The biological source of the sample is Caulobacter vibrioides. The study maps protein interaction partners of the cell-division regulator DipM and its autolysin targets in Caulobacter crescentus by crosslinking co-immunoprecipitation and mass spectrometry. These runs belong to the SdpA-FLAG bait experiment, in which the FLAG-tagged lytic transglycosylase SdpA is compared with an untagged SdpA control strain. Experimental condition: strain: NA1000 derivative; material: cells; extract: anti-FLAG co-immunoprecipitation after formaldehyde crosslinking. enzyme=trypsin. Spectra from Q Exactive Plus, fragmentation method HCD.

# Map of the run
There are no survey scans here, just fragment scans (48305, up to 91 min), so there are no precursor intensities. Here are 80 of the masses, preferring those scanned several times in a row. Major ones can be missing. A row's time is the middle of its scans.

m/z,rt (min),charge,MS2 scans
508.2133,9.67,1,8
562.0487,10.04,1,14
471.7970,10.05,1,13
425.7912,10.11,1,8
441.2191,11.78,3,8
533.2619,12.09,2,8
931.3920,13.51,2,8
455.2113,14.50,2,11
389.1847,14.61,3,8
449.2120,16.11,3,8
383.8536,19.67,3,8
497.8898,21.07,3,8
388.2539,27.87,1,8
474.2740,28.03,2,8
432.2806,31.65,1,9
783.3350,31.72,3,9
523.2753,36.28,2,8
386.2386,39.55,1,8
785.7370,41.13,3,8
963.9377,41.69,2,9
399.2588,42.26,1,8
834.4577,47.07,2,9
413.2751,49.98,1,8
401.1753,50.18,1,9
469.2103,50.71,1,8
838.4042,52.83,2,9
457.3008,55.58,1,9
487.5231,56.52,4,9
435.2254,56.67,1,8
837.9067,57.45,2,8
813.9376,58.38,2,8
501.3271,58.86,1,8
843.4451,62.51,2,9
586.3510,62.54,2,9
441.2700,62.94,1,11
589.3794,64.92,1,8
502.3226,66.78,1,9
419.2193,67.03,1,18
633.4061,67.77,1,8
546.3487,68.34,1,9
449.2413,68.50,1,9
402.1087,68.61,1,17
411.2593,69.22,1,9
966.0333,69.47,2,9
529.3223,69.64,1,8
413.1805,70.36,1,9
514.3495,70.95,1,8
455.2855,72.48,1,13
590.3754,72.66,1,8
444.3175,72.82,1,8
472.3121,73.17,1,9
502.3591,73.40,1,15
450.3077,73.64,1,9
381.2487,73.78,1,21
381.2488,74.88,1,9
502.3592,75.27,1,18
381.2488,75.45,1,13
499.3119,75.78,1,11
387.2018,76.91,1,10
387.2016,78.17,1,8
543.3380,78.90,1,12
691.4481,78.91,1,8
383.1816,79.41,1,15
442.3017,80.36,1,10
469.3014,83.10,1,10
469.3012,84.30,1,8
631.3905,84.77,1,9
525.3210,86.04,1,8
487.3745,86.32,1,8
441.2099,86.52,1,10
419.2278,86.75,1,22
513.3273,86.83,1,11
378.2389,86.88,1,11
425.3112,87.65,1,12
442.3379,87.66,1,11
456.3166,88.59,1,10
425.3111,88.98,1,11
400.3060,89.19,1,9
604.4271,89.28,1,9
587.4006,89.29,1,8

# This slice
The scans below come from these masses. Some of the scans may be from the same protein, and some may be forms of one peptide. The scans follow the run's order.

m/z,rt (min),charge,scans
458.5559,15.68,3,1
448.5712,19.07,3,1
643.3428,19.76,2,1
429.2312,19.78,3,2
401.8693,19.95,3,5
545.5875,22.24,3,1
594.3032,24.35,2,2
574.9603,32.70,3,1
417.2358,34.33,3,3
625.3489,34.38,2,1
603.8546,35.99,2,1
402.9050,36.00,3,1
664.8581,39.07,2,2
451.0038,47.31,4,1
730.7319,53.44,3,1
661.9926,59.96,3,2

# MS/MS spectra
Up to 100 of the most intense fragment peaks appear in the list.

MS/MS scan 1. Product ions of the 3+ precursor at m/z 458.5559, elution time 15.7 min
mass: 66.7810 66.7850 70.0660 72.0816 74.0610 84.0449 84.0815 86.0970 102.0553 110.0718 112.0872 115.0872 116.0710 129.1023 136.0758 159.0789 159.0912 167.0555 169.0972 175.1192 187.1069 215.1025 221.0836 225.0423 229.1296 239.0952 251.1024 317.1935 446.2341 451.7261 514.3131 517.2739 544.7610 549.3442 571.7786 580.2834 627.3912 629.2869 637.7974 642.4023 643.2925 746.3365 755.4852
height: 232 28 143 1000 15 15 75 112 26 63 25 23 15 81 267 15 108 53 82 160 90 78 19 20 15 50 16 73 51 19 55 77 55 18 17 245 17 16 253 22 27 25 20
Matched peaks: y1 +R = 175.1192; y3 +AA = 317.1935; y4 +E = 446.2341; y5 +A = 517.2739; y7 +ND = 746.3365; y8²⁺ +R = 451.7261; y9²⁺ +W = 544.7610; y10²⁺ +A = 580.2834; y11²⁺ +D = 637.7974; b2 +VD = 215.1025; y2-NH3 = 229.1296; y11-NH3²⁺ = 629.2869; a2 = 187.1069; Imm-V = 72.0816; Imm-E-H2O = 84.0449; Imm-E = 102.0553; Imm-R-NH3 = 112.0872; Imm-W = 159.0912
Putative IDs: {"VDAWRNDAEAAR": "99%"}

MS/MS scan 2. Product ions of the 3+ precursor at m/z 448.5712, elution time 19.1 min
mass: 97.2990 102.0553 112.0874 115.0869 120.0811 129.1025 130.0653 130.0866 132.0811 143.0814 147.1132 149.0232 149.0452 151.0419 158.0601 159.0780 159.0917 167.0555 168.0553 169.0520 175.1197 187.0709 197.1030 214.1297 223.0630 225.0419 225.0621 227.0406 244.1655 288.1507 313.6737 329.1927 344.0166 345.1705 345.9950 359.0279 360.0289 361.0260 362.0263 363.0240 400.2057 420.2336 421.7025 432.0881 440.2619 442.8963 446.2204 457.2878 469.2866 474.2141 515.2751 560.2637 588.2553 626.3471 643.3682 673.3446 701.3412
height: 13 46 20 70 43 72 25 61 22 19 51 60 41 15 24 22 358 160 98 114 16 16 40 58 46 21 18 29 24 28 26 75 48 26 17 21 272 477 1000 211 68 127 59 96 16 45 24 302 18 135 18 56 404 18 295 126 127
Matched peaks: y1 +K = 147.1132; y2 +P = 244.1655; y4 +GR = 457.2878; y5 +W = 643.3682; b2 +RM = 288.1507; b3 +G = 345.1705; b4 +E = 474.2141; b5 +N = 588.2553; b6 +L = 701.3412; y1-H2O = 129.1025; y1-NH3 = 130.0866; y4-NH3 = 440.2619; y5-NH3 = 626.3471; y5-NH3²⁺ = 313.6737; a4 = 446.2204; a5 = 560.2637; a6 = 673.3446; precursor-NH3³⁺ = 442.8963; Imm-E = 102.0553; Imm-R-NH3 = 112.0874; Imm-W = 159.0917
Putative IDs: {"RMGENLWGRPK": "99%"}

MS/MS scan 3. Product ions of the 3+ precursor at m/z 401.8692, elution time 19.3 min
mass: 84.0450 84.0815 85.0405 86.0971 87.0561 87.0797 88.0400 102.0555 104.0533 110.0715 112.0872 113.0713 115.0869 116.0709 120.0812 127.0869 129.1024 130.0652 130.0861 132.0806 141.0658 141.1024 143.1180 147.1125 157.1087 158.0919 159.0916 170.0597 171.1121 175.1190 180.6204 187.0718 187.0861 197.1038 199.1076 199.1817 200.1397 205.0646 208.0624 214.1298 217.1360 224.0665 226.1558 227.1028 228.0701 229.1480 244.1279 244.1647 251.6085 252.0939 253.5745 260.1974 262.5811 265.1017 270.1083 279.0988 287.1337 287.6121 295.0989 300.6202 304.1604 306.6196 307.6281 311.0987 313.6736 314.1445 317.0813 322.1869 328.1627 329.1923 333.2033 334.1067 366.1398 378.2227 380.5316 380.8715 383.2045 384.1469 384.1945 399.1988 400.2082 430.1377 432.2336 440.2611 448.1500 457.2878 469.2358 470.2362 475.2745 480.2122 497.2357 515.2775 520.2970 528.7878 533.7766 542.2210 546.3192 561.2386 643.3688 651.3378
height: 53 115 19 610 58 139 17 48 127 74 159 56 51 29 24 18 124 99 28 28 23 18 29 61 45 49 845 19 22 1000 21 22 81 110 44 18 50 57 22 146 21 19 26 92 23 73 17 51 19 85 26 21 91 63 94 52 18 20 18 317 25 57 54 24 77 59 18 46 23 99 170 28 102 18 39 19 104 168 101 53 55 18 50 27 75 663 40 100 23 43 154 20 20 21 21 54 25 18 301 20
Relative to scan 2, the neutral mass is about 140.11 Da lighter. Shared peaks include scan 2's y1, y2, y4 and y5. Shifted by that mass: scan 2's b3 to 205.0646 (b2 here), b4 to 334.1067 (b3 here), b5 to 448.1500 (b4 here), b6 to 561.2386 (b5 here).
Matched peaks: y1 +K = 147.1125; y2 +P = 244.1647; y4 +GR = 457.2878; y4²⁺ = 229.1480; y5 +W = 643.3688; y5²⁺ = 322.1869; y9²⁺ = 528.7878; b2 +M[Oxidation]G = 205.0646; b3 +E = 334.1067; b4 +N = 448.1500; b5 +L = 561.2386; y1-H2O = 129.1024; y1-NH3 = 130.0861; y2-H2O = 226.1558; y4-NH3 = 440.2611; y5-NH3²⁺ = 313.6736; b2-CH4SO = 141.0658; b3-CH4SO = 270.1083; b4-H2O = 430.1377; b5-CH4SO = 497.2357; internal WGR = 400.2082; Imm-E-H2O = 84.0450; Imm-K-NH3 = 84.0815; Imm-L/I = 86.0971; Imm-N = 87.0561; Imm-E = 102.0555; Imm-M = 104.0533; Imm-R-NH3 = 112.0872; Imm-W = 159.0916
Putative IDs: {"M[Oxidation]GENLWGRPK": "99%"}

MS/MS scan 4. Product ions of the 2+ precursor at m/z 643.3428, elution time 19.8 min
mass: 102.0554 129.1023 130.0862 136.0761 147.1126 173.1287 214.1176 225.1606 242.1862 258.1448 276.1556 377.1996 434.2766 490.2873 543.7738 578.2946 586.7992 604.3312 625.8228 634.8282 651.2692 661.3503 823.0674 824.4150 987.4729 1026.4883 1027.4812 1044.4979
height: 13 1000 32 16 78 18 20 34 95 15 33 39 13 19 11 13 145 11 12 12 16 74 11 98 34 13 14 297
Matched peaks: y1 +K = 147.1126; y2 +E = 276.1556; y3 +T = 377.1996; y4 +L = 490.2873; y5 +N = 604.3312; y6 +G = 661.3503; y7 +Y = 824.4150; y8 +Y = 987.4729; y9 +G = 1044.4979; y10²⁺ +K = 586.7992; b2 +LK = 242.1862; y1-H2O = 129.1023; y1-NH3 = 130.0862; y2-H2O = 258.1448; y9-H2O = 1026.4883; y9-NH3 = 1027.4812; b2-NH3 = 225.1606; precursor-NH3²⁺ = 634.8282; Imm-E = 102.0554; Imm-Y = 136.0761
Putative IDs: {"LKGYYGNLTEK": "99%"}

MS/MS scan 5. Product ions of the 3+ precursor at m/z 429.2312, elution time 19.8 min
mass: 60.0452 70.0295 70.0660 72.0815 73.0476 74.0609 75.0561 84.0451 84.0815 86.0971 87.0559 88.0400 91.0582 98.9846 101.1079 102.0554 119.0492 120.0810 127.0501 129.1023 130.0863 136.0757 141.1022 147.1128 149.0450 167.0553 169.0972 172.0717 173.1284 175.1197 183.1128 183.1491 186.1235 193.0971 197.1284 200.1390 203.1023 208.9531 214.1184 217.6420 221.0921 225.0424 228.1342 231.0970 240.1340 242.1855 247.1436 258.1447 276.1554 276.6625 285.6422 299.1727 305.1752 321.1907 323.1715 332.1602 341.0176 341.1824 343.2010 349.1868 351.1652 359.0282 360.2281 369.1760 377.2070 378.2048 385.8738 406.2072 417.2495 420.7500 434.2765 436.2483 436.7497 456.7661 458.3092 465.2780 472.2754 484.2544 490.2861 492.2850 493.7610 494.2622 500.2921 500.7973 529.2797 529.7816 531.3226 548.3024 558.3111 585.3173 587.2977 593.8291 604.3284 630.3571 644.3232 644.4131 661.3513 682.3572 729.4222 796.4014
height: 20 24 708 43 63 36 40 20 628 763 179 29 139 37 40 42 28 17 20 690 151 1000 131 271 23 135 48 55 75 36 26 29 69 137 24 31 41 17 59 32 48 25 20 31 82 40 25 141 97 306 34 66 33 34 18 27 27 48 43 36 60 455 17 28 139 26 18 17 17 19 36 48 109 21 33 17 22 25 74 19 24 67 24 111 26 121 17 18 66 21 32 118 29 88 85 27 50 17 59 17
Same neutral mass as scan 4, at another charge and at about the same time. Shared peaks include that scan's b2, y1, y2, y3, y4, y5 and y6.
Matched peaks: y1 +K = 147.1128; y1²⁺ = 74.0609; y2 +E = 276.1554; y3 +T = 377.2070; y4 +L = 490.2861; y5 +N = 604.3284; y6 +G = 661.3513; b2 +LK = 242.1855; b6 = 682.3572; b7 +N = 796.4014; y1-H2O = 129.1023; y1-NH3 = 130.0863; y2-H2O = 258.1447; y4-H2O = 472.2754; y5-NH3 = 587.2977; y6-NH3 = 644.3232; b3-H2O²⁺ = 141.1022; internal KGY = 349.1868; Imm-E-H2O = 84.0451; Imm-K-NH3 = 84.0815; Imm-L/I = 86.0971; Imm-N = 87.0559; Imm-K = 101.1079; Imm-E = 102.0554; Imm-Y = 136.0757
Putative IDs: {"LKGYYGNLTEK": "99%"}

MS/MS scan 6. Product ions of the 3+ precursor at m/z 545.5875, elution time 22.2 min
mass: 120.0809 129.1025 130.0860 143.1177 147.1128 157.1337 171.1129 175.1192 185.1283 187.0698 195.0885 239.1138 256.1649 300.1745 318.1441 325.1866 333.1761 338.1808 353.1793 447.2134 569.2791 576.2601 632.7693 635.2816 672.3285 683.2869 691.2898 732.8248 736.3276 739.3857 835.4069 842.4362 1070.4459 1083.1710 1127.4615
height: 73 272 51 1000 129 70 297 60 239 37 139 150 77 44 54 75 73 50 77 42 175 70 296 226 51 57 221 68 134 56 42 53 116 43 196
Matched peaks: y1 +K = 147.1128; y3 +GE = 333.1761; y4 +N = 447.2134; y5 +E = 576.2601; y6 +D = 691.2898; y9 +FTM = 1070.4459; y10 +G = 1127.4615; y11²⁺ +H = 632.7693; y12²⁺ +T = 683.2869; y13²⁺ +V = 732.8248; b2 +AV = 171.1129; y1-H2O = 129.1025; y1-NH3 = 130.0860; a2 = 143.1177; internal GE = 187.0698; internal HG = 195.0885; internal TH = 239.1138; internal VTH = 338.1808; Imm-F = 120.0809
Putative IDs: {"AVVTHGFTMDENGEK": "99%"}

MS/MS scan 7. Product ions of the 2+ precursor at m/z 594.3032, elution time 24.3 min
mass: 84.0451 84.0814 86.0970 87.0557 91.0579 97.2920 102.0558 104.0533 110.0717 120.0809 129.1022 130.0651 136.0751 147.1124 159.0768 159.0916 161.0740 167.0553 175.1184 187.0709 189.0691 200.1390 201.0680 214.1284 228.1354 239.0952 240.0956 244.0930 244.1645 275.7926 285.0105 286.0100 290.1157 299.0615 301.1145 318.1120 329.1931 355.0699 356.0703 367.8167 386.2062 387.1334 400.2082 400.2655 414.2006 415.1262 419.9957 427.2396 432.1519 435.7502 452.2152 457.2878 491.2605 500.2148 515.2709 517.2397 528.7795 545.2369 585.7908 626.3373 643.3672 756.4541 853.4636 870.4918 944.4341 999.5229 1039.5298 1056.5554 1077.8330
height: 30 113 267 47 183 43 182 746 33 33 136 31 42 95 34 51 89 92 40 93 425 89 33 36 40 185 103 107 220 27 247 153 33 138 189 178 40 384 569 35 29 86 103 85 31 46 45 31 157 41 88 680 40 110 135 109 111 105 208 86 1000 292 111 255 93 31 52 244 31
Against scan 3, the neutral mass is about 15.99 Da lighter. Shared peaks include scan 3's y1, y2, y4, y5 and y9²⁺. Shifted by that mass: that scan's b2 to 189.0691, b3 to 318.1120, b4 to 432.1519, b5 to 545.2369.
Matched peaks: y1 +K = 147.1124; y2 +P = 244.1645; y3 +R = 400.2655; y4 +G = 457.2878; y5 +W = 643.3672; y6 +L = 756.4541; y7 +N = 870.4918; y7²⁺ = 435.7502; y8 +E = 999.5229; y9 +G = 1056.5554; y9²⁺ = 528.7795; b2 +MG = 189.0691; b3 +E = 318.1120; b4 +N = 432.1519; b5 +L = 545.2369; b8 +WGR = 944.4341; y1-H2O = 129.1022; y5-NH3 = 626.3373; y7-NH3 = 853.4636; y7-NH3²⁺ = 427.2396; y8-H2O²⁺ = 491.2605; y9-NH3 = 1039.5298; b4-NH3 = 415.1262; a2 = 161.0740; a3 = 290.1157; a5 = 517.2397; precursor-NH3²⁺ = 585.7908; internal GE-CO = 159.0768; internal GE = 187.0709; internal NL-CO = 200.1390; internal GR = 214.1284; internal NL = 228.1354; internal EN = 244.0930; internal GEN = 301.1145; internal WGR = 400.2082; Imm-E-H2O = 84.0451; Imm-K-NH3 = 84.0814; Imm-L/I = 86.0970; Imm-N = 87.0557; Imm-E = 102.0558; Imm-M = 104.0533; Imm-W = 159.0916
Putative IDs: {"MGENLWGRPK": "99%"}

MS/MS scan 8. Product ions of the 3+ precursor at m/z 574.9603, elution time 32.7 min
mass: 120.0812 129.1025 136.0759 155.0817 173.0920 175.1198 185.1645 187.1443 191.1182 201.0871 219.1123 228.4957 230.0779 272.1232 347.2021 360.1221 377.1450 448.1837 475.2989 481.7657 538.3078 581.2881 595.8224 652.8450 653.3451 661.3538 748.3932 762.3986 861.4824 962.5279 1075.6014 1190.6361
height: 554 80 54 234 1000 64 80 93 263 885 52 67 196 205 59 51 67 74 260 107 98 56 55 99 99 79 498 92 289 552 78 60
Matched peaks: y1 +R = 175.1198; y3 +AT = 347.2021; y4 +K = 475.2989; y6 +AD = 661.3538; y7 +S = 748.3932; y8 +L = 861.4824; y9 +T = 962.5279; y9²⁺ = 481.7657; y10 +I = 1075.6014; y10²⁺ = 538.3078; y11 +D = 1190.6361; y11²⁺ = 595.8224; y12²⁺ +N = 652.8450; b2 +AE = 201.0871; b3 +A = 272.1232; a2 = 173.0920; internal AF-CO = 191.1182; internal AF = 219.1123; internal ND = 230.0779; internal FND = 377.1450; internal AFND = 448.1837; Imm-F = 120.0812; y12²⁺ iso1 = 653.3451
Putative IDs: {"AEAFNDITLSADKATR": "99%"}

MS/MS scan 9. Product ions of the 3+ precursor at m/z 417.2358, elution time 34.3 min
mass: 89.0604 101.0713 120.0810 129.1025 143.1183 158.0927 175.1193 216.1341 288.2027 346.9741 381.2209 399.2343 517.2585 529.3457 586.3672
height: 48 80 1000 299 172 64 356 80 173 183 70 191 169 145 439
Matched peaks: y1 +R = 175.1193; y2 +L = 288.2027; y4 +LQ = 529.3457; y5 +G = 586.3672; b2 +SK = 216.1341; b5 +VSD = 517.2585; y1-NH3 = 158.0927; y3-NH3 = 399.2343; Imm-Q = 101.0713; Imm-F = 120.0810
Putative IDs: {"SKVSDFGLQLR": "99%"}

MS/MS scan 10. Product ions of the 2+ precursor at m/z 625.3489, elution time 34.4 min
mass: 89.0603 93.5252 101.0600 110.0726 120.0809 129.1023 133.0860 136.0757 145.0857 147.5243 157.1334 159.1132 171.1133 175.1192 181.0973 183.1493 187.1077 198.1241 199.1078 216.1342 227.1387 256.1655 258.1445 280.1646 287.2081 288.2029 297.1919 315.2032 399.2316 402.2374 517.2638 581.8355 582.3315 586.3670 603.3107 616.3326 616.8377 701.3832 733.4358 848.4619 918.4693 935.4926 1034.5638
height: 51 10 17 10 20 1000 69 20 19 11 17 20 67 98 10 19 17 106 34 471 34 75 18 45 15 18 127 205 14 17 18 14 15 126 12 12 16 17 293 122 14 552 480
Same neutral mass as scan 9, at another charge and at about the same time. Recurring here: scan 9's b2, b5, y1, y2 and y5.
Matched peaks: y1 +R = 175.1192; y2 +L = 288.2029; y5 +GLQ = 586.3670; y6 +F = 733.4358; y7 +D = 848.4619; y8 +S = 935.4926; y9 +V = 1034.5638; y10²⁺ +K = 581.8355; b2 +SK = 216.1342; b3 +V = 315.2032; b4 +S = 402.2374; b5 +D = 517.2638; y3-NH3 = 399.2316; y8-NH3 = 918.4693; b2-H2O = 198.1241; b2-NH3 = 199.1078; b3-H2O = 297.1919; a3 = 287.2081; precursor-NH3²⁺ = 616.8377; internal VS-CO = 159.1132; internal GL = 171.1133; internal VS = 187.1077; Imm-F = 120.0809
Putative IDs: {"SKVSDFGLQLR": "99%"}

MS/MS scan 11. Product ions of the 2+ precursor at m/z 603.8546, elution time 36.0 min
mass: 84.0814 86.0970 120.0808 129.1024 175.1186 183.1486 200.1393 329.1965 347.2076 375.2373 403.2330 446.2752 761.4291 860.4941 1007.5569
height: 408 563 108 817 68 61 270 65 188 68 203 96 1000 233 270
Matched peaks: y1 +R = 175.1186; y7 = 761.4291; y8 +V = 860.4941; y9 +F = 1007.5569; b2 +AK = 200.1393; b3 +F = 347.2076; b4 +V = 446.2752; b3-H2O = 329.1965; internal KFV = 375.2373; Imm-K-NH3 = 84.0814; Imm-F = 120.0808
Putative IDs: {"AKFVPTVFAAR": "90%"}

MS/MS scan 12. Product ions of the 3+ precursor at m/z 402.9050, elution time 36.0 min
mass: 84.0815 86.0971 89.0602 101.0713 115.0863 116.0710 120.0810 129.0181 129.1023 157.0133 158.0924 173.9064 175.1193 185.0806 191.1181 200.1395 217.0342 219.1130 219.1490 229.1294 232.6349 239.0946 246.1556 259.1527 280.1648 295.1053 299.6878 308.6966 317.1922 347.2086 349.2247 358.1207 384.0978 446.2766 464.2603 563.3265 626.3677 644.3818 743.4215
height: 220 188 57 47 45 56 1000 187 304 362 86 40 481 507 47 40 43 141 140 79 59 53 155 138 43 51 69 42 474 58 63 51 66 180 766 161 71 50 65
The same neutral mass as scan 11, in a different charge state and at about the same time. The peaks in common include that scan's b2, b3, b4 and y1.
Matched peaks: y1 +R = 175.1193; y2 +A = 246.1556; y3 +A = 317.1922; y4 +F = 464.2603; y4²⁺ = 232.6349; y5 +V = 563.3265; b2 +AK = 200.1395; b3 +F = 347.2086; b4 +V = 446.2766; b6 +PT = 644.3818; y1-NH3 = 158.0924; y2-NH3 = 229.1294; y7-H2O = 743.4215; b6-H2O = 626.3677; internal FA-CO = 191.1181; internal FA = 219.1130; Imm-K-NH3 = 84.0815; Imm-F = 120.0810
Putative IDs: {"AKFVPTVFAAR": "99%"}

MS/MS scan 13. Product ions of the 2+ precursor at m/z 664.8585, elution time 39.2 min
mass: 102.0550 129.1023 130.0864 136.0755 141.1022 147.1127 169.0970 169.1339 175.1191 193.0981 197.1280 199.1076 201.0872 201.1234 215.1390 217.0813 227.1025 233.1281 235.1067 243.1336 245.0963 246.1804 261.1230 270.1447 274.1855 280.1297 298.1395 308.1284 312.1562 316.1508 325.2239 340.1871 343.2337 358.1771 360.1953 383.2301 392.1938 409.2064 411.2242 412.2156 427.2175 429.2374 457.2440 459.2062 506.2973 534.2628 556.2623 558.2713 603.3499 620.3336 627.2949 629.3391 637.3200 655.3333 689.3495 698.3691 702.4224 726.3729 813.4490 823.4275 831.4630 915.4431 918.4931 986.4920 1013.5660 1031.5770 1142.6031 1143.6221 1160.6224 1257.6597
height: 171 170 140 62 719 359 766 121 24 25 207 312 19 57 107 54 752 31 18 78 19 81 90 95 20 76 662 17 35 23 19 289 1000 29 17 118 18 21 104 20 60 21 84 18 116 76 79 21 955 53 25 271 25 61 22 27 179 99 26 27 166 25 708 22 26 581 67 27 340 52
Matched peaks: y1 +K = 147.1127; y2 +V = 246.1804; y3 +P = 343.2337; y4 +Y = 506.2973; y5 +P = 603.3499; y6 +V = 702.4224; y7 +E = 831.4630; y8 +S = 918.4931; y9 +L = 1031.5770; y10 +E = 1160.6224; y11²⁺ +P = 629.3391; b2 +AP = 169.0970; b3 +E = 298.1395; b4 +L = 411.2242; b6 +SE = 627.2949; b7 +V = 726.3729; b8 +P = 823.4275; b9 +Y = 986.4920; y1-H2O = 129.1023; y1-NH3 = 130.0864; y3-H2O = 325.2239; y7-H2O = 813.4490; y9-H2O = 1013.5660; y10-H2O = 1142.6031; y11-H2O²⁺ = 620.3336; b3-H2O = 280.1297; a2 = 141.1022; a3 = 270.1447; a4 = 383.2301; a7 = 698.3691; internal VP-CO = 169.1339; internal VP = 197.1280; internal PE-CO = 199.1076; internal LS = 201.1234; internal EL-CO = 215.1390; internal SE = 217.0813; internal PE = 227.1025; internal PY-CO = 233.1281; internal EL = 243.1336; internal PY = 261.1230; internal SEV = 316.1508; internal PEL = 340.1871; internal PYP = 358.1771; internal PELS = 427.2175; internal LSEV = 429.2374; internal VPYP = 457.2440; internal ELSE = 459.2062; internal PELSE = 556.2623; internal PELSEV = 655.3333; Imm-E = 102.0550; Imm-Y = 136.0755
Putative IDs: {"APELSEVPYPVK": "99%"}

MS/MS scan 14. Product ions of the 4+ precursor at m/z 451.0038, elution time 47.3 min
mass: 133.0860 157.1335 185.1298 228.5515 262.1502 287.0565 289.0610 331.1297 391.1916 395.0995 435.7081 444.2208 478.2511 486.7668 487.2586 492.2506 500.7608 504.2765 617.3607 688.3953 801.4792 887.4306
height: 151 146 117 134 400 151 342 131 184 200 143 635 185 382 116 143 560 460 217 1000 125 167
Matched peaks: y2 +SR = 262.1502; y3 +E = 391.1916; y4 +L = 504.2765; y5 +L = 617.3607; y6 +A = 688.3953; y7 +I = 801.4792; b8 = 887.4306; b8²⁺ = 444.2208; b9²⁺ +L = 500.7608; b8-NH3²⁺ = 435.7081; b9-NH3²⁺ = 492.2506; internal IA-CO = 157.1335; internal IA = 185.1298
Putative IDs: {"RKGNTSENLIALLESR": "90%"}

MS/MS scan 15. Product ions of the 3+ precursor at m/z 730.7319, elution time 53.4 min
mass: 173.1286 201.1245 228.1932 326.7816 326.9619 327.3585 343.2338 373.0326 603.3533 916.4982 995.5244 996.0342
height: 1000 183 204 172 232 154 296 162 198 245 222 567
Matched peaks: y3 +PVK = 343.2338; y5 +PY = 603.3533; y16²⁺ = 916.4982; y18²⁺ +SA = 995.5244; b2 +SL = 201.1245; a2 = 173.1286
Putative IDs: {"SLSATFVRAPELSEVPYPVK": "60%"}

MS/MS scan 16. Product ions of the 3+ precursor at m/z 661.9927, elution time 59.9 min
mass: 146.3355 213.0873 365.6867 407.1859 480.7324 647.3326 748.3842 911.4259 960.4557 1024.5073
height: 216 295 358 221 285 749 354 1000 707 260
Matched peaks: y5 = 647.3326; y6 +T = 748.3842; y8 +PD = 960.4557; y8²⁺ = 480.7324; b7 = 911.4259; b8 +L = 1024.5073; y6-H2O²⁺ = 365.6867; internal PD = 213.0873
Putative IDs: {"DYRETVFLPDTPFPMR": "90%"}

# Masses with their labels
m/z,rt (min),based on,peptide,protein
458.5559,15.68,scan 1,VDAWRNDAEAAR,ileS
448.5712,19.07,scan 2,RMGENLWGRPK,rpsD
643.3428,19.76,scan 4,LKGYYGNLTEK,rpsD
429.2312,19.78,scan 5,LKGYYGNLTEK,rpsD
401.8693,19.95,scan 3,M[Oxidation]GENLWGRPK,rpsD
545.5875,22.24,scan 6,AVVTHGFTMDENGEK,ileS
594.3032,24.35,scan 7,MGENLWGRPK,rpsD
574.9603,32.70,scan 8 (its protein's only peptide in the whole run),AEAFNDITLSADKATR,GAF domain-containing protein (A0A0H3CA94) (rests on one peptide)
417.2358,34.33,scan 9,SKVSDFGLQLR,rpsD
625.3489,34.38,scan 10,SKVSDFGLQLR,rpsD
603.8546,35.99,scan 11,AKFVPTVFAAR,rpsD
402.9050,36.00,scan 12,AKFVPTVFAAR,rpsD
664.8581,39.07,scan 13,APELSEVPYPVK,rpsD
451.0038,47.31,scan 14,RKGNTSENLIALLESR,rpsD
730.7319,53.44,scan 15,SLSATFVRAPELSEVPYPVK (uncertain),"rpsD, if the peptide is right"
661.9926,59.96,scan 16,DYRETVFLPDTPFPMR,ileS

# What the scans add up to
- Scans 1, 6 and 16: 3 peptides of Isoleucine--tRNA ligase (ileS, Q9AAA5). These scans cover residues 10-25, 628-642 and 834-845 of its 969 residues.
- Scans 2, 3, 4, 5, 7, 9, 10, 11, 12, 13 and 14: 7 peptides of Small ribosomal subunit protein uS4 (rpsD, B8H053). These scans cover residues 14-24, 43-53, 58-68, 80-95, 103-113 and 182-193 of its 205 residues. Scan 15 may belong here too.